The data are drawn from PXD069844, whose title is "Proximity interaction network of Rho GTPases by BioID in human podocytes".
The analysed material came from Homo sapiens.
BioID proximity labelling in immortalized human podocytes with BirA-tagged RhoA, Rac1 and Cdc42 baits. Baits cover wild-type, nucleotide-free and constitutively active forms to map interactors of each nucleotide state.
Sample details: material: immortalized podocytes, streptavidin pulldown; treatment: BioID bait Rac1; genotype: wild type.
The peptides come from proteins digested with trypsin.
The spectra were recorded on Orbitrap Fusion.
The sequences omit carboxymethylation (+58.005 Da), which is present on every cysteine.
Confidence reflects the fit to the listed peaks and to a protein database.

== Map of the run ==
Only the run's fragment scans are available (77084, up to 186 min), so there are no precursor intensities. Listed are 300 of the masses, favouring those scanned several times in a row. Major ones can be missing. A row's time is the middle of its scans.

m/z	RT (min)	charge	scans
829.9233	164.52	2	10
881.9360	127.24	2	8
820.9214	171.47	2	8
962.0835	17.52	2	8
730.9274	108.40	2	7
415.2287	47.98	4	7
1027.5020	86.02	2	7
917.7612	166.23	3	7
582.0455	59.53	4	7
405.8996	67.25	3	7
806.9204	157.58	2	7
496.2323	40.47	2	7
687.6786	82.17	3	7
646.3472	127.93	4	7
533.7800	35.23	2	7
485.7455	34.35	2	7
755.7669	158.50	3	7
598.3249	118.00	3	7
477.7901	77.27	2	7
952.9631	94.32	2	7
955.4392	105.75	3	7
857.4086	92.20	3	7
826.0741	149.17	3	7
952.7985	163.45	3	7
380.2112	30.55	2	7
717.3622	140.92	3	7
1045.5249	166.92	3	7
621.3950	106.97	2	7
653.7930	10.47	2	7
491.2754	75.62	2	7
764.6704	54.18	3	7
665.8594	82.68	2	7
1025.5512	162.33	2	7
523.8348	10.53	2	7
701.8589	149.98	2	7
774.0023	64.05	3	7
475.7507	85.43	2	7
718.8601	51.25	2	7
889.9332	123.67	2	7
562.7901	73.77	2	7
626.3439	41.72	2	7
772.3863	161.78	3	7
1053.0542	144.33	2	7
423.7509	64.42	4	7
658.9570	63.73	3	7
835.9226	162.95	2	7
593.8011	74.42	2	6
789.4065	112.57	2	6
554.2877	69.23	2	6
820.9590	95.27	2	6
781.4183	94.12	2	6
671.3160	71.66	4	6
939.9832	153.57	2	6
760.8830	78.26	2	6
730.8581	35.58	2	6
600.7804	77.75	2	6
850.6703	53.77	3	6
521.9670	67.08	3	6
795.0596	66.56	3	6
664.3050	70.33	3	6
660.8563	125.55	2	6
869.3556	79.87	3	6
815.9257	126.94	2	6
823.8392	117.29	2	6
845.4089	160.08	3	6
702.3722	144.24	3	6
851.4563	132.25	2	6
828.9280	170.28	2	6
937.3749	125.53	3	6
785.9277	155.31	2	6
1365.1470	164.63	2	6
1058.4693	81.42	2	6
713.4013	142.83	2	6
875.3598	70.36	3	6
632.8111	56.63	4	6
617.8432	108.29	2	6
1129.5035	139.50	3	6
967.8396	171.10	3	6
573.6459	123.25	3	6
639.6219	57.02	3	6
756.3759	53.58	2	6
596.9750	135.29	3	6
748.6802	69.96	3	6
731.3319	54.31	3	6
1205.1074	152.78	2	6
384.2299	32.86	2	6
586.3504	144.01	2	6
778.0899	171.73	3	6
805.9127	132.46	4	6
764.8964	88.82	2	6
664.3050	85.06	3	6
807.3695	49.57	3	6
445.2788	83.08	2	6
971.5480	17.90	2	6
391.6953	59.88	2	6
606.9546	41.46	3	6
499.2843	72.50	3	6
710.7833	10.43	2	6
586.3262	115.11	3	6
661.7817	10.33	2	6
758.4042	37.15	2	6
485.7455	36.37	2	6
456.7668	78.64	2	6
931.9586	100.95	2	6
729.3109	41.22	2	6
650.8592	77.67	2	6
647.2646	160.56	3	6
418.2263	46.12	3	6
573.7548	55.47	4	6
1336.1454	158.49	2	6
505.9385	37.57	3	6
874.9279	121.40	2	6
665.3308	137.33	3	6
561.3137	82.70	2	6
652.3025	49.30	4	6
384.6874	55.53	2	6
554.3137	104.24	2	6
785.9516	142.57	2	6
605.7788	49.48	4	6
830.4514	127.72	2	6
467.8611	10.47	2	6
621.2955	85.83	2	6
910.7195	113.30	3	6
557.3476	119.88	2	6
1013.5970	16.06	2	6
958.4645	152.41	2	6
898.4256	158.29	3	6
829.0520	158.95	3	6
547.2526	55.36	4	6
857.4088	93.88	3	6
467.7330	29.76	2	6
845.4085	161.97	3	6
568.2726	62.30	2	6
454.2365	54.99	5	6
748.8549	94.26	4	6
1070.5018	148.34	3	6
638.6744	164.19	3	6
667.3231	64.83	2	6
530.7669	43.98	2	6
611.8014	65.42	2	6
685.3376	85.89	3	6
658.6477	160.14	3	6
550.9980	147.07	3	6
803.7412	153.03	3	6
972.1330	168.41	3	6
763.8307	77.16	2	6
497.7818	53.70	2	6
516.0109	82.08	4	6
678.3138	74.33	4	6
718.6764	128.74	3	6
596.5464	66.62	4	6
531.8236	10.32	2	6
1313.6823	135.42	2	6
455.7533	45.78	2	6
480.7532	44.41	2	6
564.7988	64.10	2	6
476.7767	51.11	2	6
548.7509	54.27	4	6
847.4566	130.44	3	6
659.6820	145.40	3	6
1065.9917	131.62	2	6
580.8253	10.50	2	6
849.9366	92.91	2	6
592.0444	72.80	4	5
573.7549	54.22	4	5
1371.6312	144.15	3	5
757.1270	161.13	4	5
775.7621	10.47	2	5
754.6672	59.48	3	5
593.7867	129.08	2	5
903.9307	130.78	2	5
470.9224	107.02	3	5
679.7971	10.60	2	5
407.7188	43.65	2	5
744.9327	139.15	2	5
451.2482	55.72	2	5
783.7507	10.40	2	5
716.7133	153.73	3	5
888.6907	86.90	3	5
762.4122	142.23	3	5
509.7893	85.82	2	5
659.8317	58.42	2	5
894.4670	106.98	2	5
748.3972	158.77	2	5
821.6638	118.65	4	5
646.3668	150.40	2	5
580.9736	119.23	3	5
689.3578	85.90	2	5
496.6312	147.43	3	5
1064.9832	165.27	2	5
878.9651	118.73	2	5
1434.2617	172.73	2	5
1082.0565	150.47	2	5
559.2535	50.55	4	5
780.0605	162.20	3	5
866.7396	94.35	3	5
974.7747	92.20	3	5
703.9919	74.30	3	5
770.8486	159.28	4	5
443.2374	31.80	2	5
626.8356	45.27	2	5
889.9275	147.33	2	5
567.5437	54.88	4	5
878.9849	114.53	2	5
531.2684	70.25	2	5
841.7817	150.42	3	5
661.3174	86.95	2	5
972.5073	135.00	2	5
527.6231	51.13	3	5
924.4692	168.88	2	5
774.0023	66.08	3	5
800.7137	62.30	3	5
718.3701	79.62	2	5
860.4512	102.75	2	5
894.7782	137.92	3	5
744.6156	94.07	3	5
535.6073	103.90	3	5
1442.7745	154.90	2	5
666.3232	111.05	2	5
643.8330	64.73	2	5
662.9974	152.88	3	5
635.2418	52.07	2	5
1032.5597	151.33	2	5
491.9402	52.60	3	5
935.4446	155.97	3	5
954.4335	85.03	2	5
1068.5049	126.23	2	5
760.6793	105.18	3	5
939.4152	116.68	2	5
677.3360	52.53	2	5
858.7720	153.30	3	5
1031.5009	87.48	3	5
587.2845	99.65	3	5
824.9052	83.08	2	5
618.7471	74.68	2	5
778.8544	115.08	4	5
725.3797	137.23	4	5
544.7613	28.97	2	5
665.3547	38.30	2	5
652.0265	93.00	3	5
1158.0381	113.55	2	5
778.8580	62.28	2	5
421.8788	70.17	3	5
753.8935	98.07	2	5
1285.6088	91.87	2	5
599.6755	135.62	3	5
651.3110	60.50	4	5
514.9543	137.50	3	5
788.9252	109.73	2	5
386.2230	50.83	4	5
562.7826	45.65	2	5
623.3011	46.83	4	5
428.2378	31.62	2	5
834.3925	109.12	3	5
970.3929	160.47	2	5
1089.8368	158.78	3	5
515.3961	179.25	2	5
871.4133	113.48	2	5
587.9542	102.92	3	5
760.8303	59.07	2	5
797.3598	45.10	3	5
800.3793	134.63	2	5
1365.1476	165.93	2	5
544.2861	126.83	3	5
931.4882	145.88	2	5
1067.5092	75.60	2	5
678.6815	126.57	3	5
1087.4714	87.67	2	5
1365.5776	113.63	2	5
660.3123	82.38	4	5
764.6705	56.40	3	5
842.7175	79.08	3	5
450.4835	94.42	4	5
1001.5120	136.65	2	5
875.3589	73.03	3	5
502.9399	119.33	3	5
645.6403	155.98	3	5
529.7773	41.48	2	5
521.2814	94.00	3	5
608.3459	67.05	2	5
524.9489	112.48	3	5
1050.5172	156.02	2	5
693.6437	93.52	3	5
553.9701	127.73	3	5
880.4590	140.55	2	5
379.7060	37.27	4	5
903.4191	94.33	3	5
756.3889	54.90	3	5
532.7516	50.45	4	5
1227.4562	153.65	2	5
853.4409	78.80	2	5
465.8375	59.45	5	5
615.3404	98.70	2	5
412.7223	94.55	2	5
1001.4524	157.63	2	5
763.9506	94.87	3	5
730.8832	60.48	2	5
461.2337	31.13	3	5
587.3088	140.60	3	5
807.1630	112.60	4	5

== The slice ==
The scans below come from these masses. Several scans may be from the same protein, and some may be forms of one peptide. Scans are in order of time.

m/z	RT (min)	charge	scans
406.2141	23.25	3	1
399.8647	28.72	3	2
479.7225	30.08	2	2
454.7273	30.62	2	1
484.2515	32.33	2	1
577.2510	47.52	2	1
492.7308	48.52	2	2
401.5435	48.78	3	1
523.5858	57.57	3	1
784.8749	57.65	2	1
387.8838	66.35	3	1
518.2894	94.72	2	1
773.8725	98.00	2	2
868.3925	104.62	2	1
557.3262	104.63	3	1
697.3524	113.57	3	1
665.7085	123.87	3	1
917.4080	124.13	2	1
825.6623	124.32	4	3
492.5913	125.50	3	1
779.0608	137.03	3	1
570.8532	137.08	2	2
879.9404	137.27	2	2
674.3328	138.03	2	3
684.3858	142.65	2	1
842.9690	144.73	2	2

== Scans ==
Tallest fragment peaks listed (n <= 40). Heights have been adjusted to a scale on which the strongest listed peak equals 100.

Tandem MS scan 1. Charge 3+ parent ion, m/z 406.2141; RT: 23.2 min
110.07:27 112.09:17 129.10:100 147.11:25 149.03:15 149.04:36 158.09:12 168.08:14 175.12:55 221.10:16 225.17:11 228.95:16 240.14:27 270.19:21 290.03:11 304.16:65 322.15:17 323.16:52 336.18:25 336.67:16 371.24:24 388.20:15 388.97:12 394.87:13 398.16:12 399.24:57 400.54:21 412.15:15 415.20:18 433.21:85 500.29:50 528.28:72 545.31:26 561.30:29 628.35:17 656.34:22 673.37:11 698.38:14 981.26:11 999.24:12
Interpreted peaks: y1 (175.12); y2 (304.16); y3 (433.21); y4 (561.30); b2 (270.19); b3 (399.24); b4 (528.28); b5 (656.34); y1-17 (158.09); y3-18 (415.20); y5-18(2+) (336.18); y5-17(2+) (336.67); a3 (371.24); a4 (500.29); a5 (628.35); parent-17(3+) (400.54); immonium R-17 (112.09)
Interpretation: RIEEQKEER
Confidence: 99%

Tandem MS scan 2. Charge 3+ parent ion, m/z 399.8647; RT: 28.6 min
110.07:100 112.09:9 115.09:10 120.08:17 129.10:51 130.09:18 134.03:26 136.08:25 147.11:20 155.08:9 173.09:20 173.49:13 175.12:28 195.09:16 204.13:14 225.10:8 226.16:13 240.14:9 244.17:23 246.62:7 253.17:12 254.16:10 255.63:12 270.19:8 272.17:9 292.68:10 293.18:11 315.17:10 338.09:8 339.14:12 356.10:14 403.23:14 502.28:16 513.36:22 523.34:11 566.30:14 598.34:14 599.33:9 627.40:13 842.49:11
Interpreted peaks: y1 (147.11); y2 (244.17); y4 (513.36); y5 (627.40); y7 (842.49); b3 (356.10); y1-18 (129.10); y1-17 (130.09); y2-18 (226.16); b3-18 (338.09); a1 (134.03); immonium H (110.07); immonium R-17 (112.09)
Interpretation: CGHTNNLRPK
Confidence: 99%

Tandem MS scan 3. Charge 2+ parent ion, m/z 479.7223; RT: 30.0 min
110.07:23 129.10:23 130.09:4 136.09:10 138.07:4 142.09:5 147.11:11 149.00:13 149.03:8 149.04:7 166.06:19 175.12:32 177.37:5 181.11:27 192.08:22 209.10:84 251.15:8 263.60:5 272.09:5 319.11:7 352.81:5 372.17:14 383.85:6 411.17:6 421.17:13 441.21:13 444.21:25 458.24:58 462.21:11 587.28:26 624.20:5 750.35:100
Interpreted peaks: y1 (175.12); y4 (458.24); y5 (587.28); y6 (750.35); y7(2+) (444.21); b2 (209.10); b3 (372.17); y4-17 (441.21); a2 (181.11); immonium H (110.07)
Interpretation: AHYEPADR
Confidence: 99%

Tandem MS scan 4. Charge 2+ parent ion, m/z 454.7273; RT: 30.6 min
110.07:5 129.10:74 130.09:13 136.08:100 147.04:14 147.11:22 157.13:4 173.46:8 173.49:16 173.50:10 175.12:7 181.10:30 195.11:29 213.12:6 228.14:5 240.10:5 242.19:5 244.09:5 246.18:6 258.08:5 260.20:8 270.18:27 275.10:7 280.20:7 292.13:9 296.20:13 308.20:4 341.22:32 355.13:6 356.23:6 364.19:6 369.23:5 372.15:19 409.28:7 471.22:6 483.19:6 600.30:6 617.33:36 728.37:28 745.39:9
Interpreted peaks: y1 (147.11); y2 (246.18); y5 (617.33); y6 (745.39); b2 (292.13); y1-18 (129.10); y1-17 (130.09); y3-18 (356.23); y5-17 (600.30); y6-17 (728.37); y6-18(2+) (364.19); b2-17 (275.10); internal-QNE (372.15); internal-NEQV (471.22); immonium Y (136.08)
Interpretation: YQNEQVK
Confidence: 98%

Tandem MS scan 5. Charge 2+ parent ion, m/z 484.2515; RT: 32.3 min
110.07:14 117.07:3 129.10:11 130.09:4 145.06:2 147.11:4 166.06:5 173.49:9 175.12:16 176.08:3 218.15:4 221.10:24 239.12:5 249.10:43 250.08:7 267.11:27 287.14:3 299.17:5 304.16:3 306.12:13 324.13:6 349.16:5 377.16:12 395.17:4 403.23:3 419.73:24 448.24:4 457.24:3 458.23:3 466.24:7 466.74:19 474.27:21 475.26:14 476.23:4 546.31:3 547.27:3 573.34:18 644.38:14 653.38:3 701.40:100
Interpreted peaks: y1 (175.12); y2 (304.16); y3 (403.23); y4 (474.27); y5 (573.34); y6 (644.38); y7 (701.40); y8(2+) (419.73); b2 (267.11); b3 (324.13); b4 (395.17); y2-17 (287.14); y4-17 (457.24); b2-18 (249.10); b3-18 (306.12); b4-18 (377.16); b5-18 (476.23); b6-18 (547.27); a2 (239.12); internal-GAVA (299.17); immonium H (110.07)
Interpretation: EHGAVAVER
Confidence: 99%

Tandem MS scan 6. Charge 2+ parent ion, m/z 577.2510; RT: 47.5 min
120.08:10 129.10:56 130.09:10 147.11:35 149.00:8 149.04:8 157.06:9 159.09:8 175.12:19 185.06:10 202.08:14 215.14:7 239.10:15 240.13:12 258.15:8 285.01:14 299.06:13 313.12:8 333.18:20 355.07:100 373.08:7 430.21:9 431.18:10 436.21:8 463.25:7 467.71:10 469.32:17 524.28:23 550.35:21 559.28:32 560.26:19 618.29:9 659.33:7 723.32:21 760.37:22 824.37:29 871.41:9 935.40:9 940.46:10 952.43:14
Interpreted peaks: y1 (147.11); y3 (333.18); y6 (723.32); y7 (824.37); y8 (952.43); b2 (202.08); y1-18 (129.10); y1-17 (130.09); y2-18 (258.15); y7-64 (760.37); y8-17 (935.40); y8-18(2+) (467.71); b2-17 (185.06); b3-17 (313.12); immonium W (159.09)
Interpretation: SNQTM[Oxidation]GWGEK
Confidence: 99%

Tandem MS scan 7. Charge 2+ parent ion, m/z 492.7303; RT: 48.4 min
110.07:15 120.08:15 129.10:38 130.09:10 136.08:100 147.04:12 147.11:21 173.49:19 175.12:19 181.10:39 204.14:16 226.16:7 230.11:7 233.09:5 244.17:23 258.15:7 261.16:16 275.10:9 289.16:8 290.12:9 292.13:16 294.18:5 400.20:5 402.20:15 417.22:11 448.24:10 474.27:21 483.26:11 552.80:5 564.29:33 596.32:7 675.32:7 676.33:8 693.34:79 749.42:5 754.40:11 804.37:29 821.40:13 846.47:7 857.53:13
Interpreted peaks: y1 (175.12); y2 (289.16); y3 (417.22); y4 (564.29); y5 (693.34); y6 (821.40); b2 (292.13); y3-17 (400.20); y5-18 (675.32); y6-17 (804.37); y6-18(2+) (402.20); b2-17 (275.10); immonium F (120.08); immonium Y (136.08)
Interpretation: YQEFQNR
Confidence: 99%

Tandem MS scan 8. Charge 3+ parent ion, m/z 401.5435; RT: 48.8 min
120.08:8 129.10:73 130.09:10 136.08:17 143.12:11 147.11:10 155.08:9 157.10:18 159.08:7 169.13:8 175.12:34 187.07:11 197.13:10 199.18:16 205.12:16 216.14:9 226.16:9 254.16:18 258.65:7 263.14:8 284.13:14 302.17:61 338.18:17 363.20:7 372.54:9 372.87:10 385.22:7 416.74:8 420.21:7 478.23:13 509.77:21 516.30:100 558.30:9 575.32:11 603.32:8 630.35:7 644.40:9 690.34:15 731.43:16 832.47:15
Interpreted peaks: y2 (263.14); y4 (516.30); y4(2+) (258.65); y5 (644.40); y6 (731.43); y7 (832.47); y7(2+) (416.74); y9(2+) (509.77); y10(2+) (558.30); y10(3+) (372.54); a2 (157.10); internal-PGE (284.13); immonium F (120.08); y10(3+)+i (372.87)
Interpretation: SPGETSKPRPF
Confidence: 99%

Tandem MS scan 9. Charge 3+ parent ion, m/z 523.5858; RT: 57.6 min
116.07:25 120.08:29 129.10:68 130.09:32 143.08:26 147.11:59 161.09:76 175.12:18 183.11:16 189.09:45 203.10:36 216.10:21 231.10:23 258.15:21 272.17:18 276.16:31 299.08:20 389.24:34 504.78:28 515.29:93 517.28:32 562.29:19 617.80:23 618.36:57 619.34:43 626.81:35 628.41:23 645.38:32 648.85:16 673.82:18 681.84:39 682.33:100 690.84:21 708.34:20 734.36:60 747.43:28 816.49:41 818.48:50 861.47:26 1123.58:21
Interpreted peaks: y1 (147.11); y2 (276.16); y3 (389.24); y5 (619.34); y6 (747.43); y7 (861.47); y8(2+) (504.78); y9 (1123.58); y9(2+) (562.29); y10(2+) (626.81); y11(2+) (690.84); y12(2+) (734.36); b2 (189.09); y1-18 (129.10); y1-17 (130.09); y2-18 (258.15); y10-18(2+) (617.80); y11-18(2+) (681.84); y11-17(2+) (682.33); a2 (161.09); internal-TE-28 (203.10); internal-SQ (216.10); internal-TE (231.10); immonium F (120.08)
Interpretation: TSQEDFNKTELEK
Confidence: 99%

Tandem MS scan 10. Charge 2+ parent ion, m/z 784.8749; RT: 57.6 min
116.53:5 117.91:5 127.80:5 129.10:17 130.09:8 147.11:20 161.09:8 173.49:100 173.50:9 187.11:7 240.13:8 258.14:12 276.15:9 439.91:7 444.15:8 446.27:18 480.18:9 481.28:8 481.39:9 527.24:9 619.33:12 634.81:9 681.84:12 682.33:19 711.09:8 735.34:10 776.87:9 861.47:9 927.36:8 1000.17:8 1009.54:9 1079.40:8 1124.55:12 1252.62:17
Same neutral mass as scan 9, at another charge and at about the same time. Recurring here: that scan's y1, y2, y5 and y7.
Interpreted peaks: y1 (147.11); y2 (276.15); y5 (619.33); y7 (861.47); y10 (1252.62); y1-18 (129.10); y1-17 (130.09); y2-18 (258.14); y11-18(2+) (681.84); y11-17(2+) (682.33); a2 (161.09)
Interpretation: TSQEDFNKTELEK
Confidence: 90%

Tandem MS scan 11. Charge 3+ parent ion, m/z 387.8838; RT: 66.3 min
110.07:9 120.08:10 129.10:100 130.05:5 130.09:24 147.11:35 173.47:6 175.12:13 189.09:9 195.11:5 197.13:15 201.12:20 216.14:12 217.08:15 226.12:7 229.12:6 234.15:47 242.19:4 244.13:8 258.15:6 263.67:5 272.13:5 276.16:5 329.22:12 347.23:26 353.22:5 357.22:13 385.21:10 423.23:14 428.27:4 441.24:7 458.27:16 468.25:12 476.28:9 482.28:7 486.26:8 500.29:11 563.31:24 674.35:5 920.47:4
Interpreted peaks: y1 (147.11); y2 (234.15); y3 (347.23); y4 (476.28); y5 (563.31); y8 (920.47); b2 (242.19); b3 (357.22); y1-18 (129.10); y1-17 (130.09); y2-18 (216.14); y4-18 (458.27); y6-18 (674.35); a3 (329.22); internal-ES-28 (189.09); internal-LS (201.12); internal-ES (217.08); internal-DL (229.12); internal-KD (244.13); internal-KDLE (486.26)
Interpretation: IKDLESELSK
Confidence: 99%

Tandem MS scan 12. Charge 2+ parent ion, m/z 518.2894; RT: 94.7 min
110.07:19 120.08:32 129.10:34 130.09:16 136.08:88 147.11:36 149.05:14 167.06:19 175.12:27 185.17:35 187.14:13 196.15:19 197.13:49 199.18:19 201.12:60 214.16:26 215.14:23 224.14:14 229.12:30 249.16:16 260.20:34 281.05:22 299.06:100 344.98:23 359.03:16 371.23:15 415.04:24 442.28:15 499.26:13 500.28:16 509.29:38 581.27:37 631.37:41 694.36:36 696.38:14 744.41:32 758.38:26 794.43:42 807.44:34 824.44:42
Interpreted peaks: y1 (147.11); y2 (260.20); y5 (631.37); y6 (794.43); y1-18 (129.10); y1-17 (130.09); y3-18 (371.23); y4-18 (500.28); b2-18 (224.14); b6-18 (758.38); a2 (214.16); parent-18(2+) (509.29); immonium Y (136.08)
Interpretation: QLYLEELK
Confidence: 98%

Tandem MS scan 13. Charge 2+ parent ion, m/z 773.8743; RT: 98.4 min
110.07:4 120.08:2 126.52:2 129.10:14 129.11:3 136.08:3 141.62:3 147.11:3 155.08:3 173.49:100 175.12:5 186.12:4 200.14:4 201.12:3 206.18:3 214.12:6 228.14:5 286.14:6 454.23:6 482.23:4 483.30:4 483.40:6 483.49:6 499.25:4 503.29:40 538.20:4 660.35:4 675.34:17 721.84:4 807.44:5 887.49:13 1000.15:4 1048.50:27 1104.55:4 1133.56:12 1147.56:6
Interpreted peaks: y1 (147.11); y5 (503.29); y7 (675.34); y9 (887.49); y10 (1048.50); b3 (286.14); b5 (499.25); y1-18 (129.10); y2-18 (200.14); y2-17 (201.12); b5-17 (482.23)
Interpretation: GDINVCIVGDPSTAK
Confidence: 99%

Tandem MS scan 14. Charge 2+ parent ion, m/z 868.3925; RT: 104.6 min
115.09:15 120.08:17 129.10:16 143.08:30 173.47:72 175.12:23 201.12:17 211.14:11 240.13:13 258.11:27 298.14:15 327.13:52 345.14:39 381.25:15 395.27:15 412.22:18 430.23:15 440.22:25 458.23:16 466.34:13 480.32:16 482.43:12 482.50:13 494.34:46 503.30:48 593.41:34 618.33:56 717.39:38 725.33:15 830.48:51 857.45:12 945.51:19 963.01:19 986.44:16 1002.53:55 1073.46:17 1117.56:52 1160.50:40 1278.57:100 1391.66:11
Interpreted peaks: y1 (175.12); y4 (503.30); y5 (618.33); y6 (717.39); y7 (830.48); y8 (945.51); y9 (1002.53); y10 (1117.56); y11 (1278.57); y12 (1391.66); b2 (143.08); b3 (258.11); b4 (345.14); b5 (458.23); b4-18 (327.13); b5-18 (440.22); a2 (115.09); a5 (430.23); internal-SI (201.12)
Interpretation: AADSICDGDLVDSQIR
Confidence: 99%

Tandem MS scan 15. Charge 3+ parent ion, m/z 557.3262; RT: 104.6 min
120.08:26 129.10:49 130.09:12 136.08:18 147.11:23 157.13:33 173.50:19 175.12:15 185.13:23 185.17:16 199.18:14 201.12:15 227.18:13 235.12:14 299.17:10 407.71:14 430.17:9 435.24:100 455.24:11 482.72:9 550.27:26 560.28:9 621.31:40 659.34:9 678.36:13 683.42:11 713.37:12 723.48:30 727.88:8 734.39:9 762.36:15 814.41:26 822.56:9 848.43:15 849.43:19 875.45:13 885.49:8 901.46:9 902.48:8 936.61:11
Interpreted peaks: y1 (175.12); y3 (435.24); y4 (550.27); y5 (621.31); y6 (734.39); y7 (848.43); b2 (227.18); b7 (723.48); b8 (822.56); b9 (936.61); a2 (199.18); internal-LA-28 (157.13); internal-LA (185.13); internal-SL (201.12); internal-NLA (299.17); immonium Y (136.08)
Interpretation: LLKPSLAVNLADPYR
Confidence: 99%

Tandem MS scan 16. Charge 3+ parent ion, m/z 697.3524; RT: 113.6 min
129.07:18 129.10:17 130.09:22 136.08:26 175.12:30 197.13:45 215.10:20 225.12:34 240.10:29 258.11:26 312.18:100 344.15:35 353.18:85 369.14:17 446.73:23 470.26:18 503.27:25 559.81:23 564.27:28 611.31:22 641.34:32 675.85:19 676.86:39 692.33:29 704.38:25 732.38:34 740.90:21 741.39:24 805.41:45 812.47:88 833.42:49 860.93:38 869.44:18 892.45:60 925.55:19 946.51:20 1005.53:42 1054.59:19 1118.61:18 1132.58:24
Interpreted peaks: y1 (175.12); y2 (312.18); y4 (564.27); y5 (692.33); y6 (805.41); y7 (892.45); y7(2+) (446.73); y8 (1005.53); y8(2+) (503.27); y9 (1118.61); y9(2+) (559.81); y10(2+) (641.34); y11(2+) (676.86); y12(2+) (740.90); y14(2+) (869.44); b2 (225.12); b3 (353.18); y12-17(2+) (732.38); y14-17(2+) (860.93); a2 (197.13); internal-QE-18 (240.10); internal-QE (258.11); immonium Y (136.08); y12(2+)+i (741.39)
Interpretation: [Gln->pyro-Glu]-QLQQEQAYLLSLQHDHR
Confidence: 99%

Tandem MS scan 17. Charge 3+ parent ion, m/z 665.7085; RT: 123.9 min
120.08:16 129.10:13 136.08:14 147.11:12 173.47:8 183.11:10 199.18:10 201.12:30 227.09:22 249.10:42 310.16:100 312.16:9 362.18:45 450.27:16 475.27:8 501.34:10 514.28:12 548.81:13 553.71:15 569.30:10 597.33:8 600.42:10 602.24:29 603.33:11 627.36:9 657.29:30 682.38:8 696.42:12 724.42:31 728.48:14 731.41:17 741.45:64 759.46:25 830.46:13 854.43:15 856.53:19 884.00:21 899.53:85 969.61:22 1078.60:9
Interpreted peaks: y1 (147.11); y9 (899.53); y9(2+) (450.27); y10(2+) (627.36); y14(2+) (884.00); b7(2+) (548.81); b8(2+) (597.33); y1-18 (129.10); b4-18 (514.28); b6-18 (724.42); b7-18 (1078.60); a2 (201.12); immonium F (120.08)
Interpretation: EVFRPLK[Biotin]PADLTALAK
Confidence: 40%
Also possible: something else [60%]

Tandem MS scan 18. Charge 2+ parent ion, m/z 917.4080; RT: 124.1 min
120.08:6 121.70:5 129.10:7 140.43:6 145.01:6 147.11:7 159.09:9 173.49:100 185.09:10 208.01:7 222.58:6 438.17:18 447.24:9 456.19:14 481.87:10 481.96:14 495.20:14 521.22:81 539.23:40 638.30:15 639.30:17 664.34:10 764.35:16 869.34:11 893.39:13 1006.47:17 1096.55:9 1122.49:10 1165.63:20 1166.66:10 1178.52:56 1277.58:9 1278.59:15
Interpreted peaks: y1 (147.11); y3 (447.24); y6 (764.35); y7 (893.39); y8 (1006.47); y10 (1178.52); y11 (1277.58); y11(2+) (639.30); b4 (456.19); y1-18 (129.10); b4-18 (438.17); b5-18 (539.23); b6-18 (638.30); immonium W (159.09)
Interpretation: [Gln->pyro-Glu]-QGWTTVGDLEGCVHYK
Confidence: 99%

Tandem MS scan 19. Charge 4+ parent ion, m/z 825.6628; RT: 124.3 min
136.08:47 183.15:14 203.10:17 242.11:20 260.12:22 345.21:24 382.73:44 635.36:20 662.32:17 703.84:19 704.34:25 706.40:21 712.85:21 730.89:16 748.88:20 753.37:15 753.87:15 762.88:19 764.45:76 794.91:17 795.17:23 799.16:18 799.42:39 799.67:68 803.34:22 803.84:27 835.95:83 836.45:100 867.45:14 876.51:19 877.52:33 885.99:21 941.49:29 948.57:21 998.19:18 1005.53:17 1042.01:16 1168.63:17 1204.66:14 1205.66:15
Interpreted peaks: no assignments
Interpretation: not identified

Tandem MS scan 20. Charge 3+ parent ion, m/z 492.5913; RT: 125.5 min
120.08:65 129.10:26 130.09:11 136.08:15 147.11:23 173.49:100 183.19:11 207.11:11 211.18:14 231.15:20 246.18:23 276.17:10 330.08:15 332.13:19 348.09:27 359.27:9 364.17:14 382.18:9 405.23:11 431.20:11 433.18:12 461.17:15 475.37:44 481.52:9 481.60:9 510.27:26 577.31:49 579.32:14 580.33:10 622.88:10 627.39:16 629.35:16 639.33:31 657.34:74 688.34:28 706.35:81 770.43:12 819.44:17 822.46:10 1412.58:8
Interpreted peaks: y1 (147.11); y2 (246.18); y3 (359.27); y5 (577.31); y6 (706.35); b2 (276.17); b4 (510.27); b5 (657.34); b6 (770.43); y1-18 (129.10); y1-17 (130.09); y6-18 (688.34); b3-18 (405.23); b5-18 (639.33); internal-EGC-18 (330.08); internal-GCL (332.13); internal-EGC (348.09); internal-FFS-18 (364.17); internal-FFS (382.18); internal-GCLV (431.20); internal-IEGC (461.17); immonium F (120.08)
Interpretation: KFFSFIEGCLVK
Confidence: 99%

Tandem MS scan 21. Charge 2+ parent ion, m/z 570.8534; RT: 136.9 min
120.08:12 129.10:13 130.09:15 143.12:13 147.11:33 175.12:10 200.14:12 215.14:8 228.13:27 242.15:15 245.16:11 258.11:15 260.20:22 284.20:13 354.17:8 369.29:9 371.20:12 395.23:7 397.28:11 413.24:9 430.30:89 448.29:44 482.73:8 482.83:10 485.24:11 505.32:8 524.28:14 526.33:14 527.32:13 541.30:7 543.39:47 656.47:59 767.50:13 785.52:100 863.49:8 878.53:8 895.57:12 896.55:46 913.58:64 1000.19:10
Interpreted peaks: y1 (147.11); y2 (260.20); y4 (430.30); y5 (543.39); y6 (656.47); y7 (785.52); y8 (913.58); b3 (228.13); b5 (485.24); y1-18 (129.10); y1-17 (130.09); y7-18 (767.50); y8-18 (895.57); y8-17 (896.55); y8-18(2+) (448.29); y9-17(2+) (505.32); a3 (200.14); internal-IQ (242.15); internal-QE (258.11); internal-LIG (284.20); internal-IQE (371.20); internal-LIGL (397.28); internal-ELIG (413.24)
Interpretation: GGIQELIGLIK
Confidence: 99%

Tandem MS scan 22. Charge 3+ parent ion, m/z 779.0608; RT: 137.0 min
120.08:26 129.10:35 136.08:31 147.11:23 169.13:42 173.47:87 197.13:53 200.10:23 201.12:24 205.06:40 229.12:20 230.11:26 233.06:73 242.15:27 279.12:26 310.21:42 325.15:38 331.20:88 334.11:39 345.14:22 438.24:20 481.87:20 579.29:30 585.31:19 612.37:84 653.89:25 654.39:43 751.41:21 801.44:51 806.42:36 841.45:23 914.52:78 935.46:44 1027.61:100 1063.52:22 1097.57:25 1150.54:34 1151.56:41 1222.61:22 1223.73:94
Interpreted peaks: y4 (579.29); y6 (806.42); y7 (935.46); y8 (1063.52); y9 (1150.54); b2 (229.12); b3-18 (325.15); b4-18 (438.24); b5-18 (585.31); b10-17 (1097.57); a2 (201.12); internal-AAS (230.11); internal-SQE (345.14); immonium F (120.08)
Interpretation: EVNLFLQAQAASQENLEQFR
Confidence: 90%

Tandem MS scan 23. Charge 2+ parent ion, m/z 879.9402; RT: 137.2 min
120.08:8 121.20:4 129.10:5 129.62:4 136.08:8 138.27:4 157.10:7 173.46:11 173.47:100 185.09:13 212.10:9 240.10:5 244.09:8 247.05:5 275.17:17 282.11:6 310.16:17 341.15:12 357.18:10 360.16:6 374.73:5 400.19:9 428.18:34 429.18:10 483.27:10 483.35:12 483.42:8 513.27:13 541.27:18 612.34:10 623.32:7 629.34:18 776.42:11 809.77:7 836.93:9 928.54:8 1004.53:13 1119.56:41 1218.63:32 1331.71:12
Interpreted peaks: y3 (275.17); y4 (629.34); y5 (776.42); y7 (1004.53); y8 (1119.56); y9 (1218.63); y10 (1331.71); b2 (185.09); b4 (428.18); b5 (541.27); y1-18 (129.10); b3-17 (282.11); a2 (157.10); a4 (400.19); a5 (513.27); internal-PN (212.10); internal-NE (244.09); internal-PNE (341.15); internal-NEL (357.18); immonium F (120.08)
Interpretation: SPNELVDDLFK[Biotin]GAK
Confidence: 90%

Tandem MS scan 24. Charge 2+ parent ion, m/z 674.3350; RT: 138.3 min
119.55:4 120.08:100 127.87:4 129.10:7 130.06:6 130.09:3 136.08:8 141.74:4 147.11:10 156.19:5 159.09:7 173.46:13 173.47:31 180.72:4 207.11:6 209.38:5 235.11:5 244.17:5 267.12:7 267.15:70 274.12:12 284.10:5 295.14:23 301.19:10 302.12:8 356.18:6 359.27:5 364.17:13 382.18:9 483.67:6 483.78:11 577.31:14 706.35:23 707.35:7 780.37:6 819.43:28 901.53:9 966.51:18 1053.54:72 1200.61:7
Against scan 20, the neutral mass is about 128.10 Da lighter. Shared peaks include that scan's y1, y3, y5 and y6. Moved by the same mass: that scan's b4 to 382.18 (b3 here).
Interpreted peaks: y1 (147.11); y3 (359.27); y5 (577.31); y6 (706.35); y7 (819.43); y8 (966.51); y9 (1053.54); y10 (1200.61); b2 (295.14); b3 (382.18); y1-18 (129.10); y1-17 (130.09); b3-18 (364.17); a2 (267.15); internal-FS-28 (207.11); internal-FS (235.11); immonium F (120.08)
Interpretation: FFSFIEGCLVK
Confidence: 99%

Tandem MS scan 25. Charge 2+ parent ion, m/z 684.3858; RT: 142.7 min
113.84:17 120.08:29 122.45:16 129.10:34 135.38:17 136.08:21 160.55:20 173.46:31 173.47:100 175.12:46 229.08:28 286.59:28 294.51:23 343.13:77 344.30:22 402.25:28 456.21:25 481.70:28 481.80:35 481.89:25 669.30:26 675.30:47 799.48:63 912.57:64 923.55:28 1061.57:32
Interpreted peaks: y1 (175.12); y3 (402.25); y7 (799.48); y8 (912.57); b2 (229.08); b3 (343.13); b4 (456.21)
Interpretation: [Formyl]-EANLLNAVIVQR
Confidence: 90%

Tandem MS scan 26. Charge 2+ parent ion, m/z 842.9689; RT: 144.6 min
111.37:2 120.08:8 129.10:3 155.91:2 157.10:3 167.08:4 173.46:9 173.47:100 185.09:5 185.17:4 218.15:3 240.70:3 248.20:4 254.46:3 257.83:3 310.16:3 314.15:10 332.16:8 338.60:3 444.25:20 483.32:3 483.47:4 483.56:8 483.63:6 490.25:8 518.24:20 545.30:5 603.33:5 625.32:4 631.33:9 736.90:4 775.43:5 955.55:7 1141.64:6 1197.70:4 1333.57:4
Interpreted peaks: y2 (218.15); y4 (444.25); y5 (545.30); y9 (955.55); y10 (1141.64); y13(2+) (736.90); y1-18 (129.10); a2 (185.17); immonium F (120.08)
Interpretation: VLPSFWIPSLTPEAK
Confidence: 90%

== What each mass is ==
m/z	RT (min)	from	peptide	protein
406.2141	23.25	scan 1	RIEEQKEER	MINK1
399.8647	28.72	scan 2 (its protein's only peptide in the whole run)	CGHTNNLRPK	UBA52 (rests on one peptide)
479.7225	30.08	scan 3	AHYEPADR	MAP4K4
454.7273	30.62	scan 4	YQNEQVK	ANKRD26
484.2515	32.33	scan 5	EHGAVAVER	NSFL1C
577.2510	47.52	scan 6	SNQTM[Oxidation]GWGEK	MAP4K4
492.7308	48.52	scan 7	YQEFQNR	PLCB3 (or a close relative)
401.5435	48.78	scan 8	SPGETSKPRPF	NSFL1C
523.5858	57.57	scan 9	TSQEDFNKTELEK	ANKRD26
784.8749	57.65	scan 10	TSQEDFNKTELEK	ANKRD26
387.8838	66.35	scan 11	IKDLESELSK	ANKRD26
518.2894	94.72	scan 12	QLYLEELK	ANKRD26
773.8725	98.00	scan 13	GDINVCIVGDPSTAK	MCM6
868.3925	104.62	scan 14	AADSICDGDLVDSQIR	RFC1
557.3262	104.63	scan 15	LLKPSLAVNLADPYR	JUNB
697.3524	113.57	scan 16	[Gln->pyro-Glu]-QLQQEQAYLLSLQHDHR	MAP4K4
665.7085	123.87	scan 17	EVFRPLK[Biotin]PADLTALAK (only a guess)	MAP4K4, if the peptide is right
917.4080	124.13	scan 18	[Gln->pyro-Glu]-QGWTTVGDLEGCVHYK	MAP4K4
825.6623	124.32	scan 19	unlabelled	-
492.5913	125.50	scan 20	KFFSFIEGCLVK	MAP4K4
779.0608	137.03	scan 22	EVNLFLQAQAASQENLEQFR	ANKRD26
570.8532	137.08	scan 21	GGIQELIGLIK	RFC1
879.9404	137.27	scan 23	SPNELVDDLFK[Biotin]GAK	NSFL1C
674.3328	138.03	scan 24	FFSFIEGCLVK	MAP4K4
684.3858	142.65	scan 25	[Formyl]-EANLLNAVIVQR	NSFL1C
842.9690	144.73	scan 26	VLPSFWIPSLTPEAK	NOSIP

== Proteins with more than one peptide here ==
- Scans 3, 6, 16, 18, 20 and 24: 6 peptides of Mitogen-activated protein kinase kinase kinase kinase 4 (MAP4K4, O95819). These scans cover residues 261-272, 513-529, 558-565, 1012-1027 and 1170-1179 of its 1239 residues. Scan 17 may belong here too.
- Scans 4, 9, 10, 11, 12 and 22: 5 peptides of Ankyrin repeat domain-containing protein 26 (ANKRD26, Q9UPS8). These scans cover residues 1115-1121, 1496-1515, 1530-1539, 1542-1554 and 1557-1564 of its 1710 residues.
- Scans 5, 8, 23 and 25: 4 peptides of NSFL1 cofactor p47 (NSFL1C, Q9UNZ2). These scans cover residues 114-136, 140-150 and 357-368 of its 370 residues.
- Scans 14 and 21: 2 peptides of Replication factor C subunit 1 (RFC1, P35251). These scans cover residues 732-742 and 911-926 of its 1148 residues.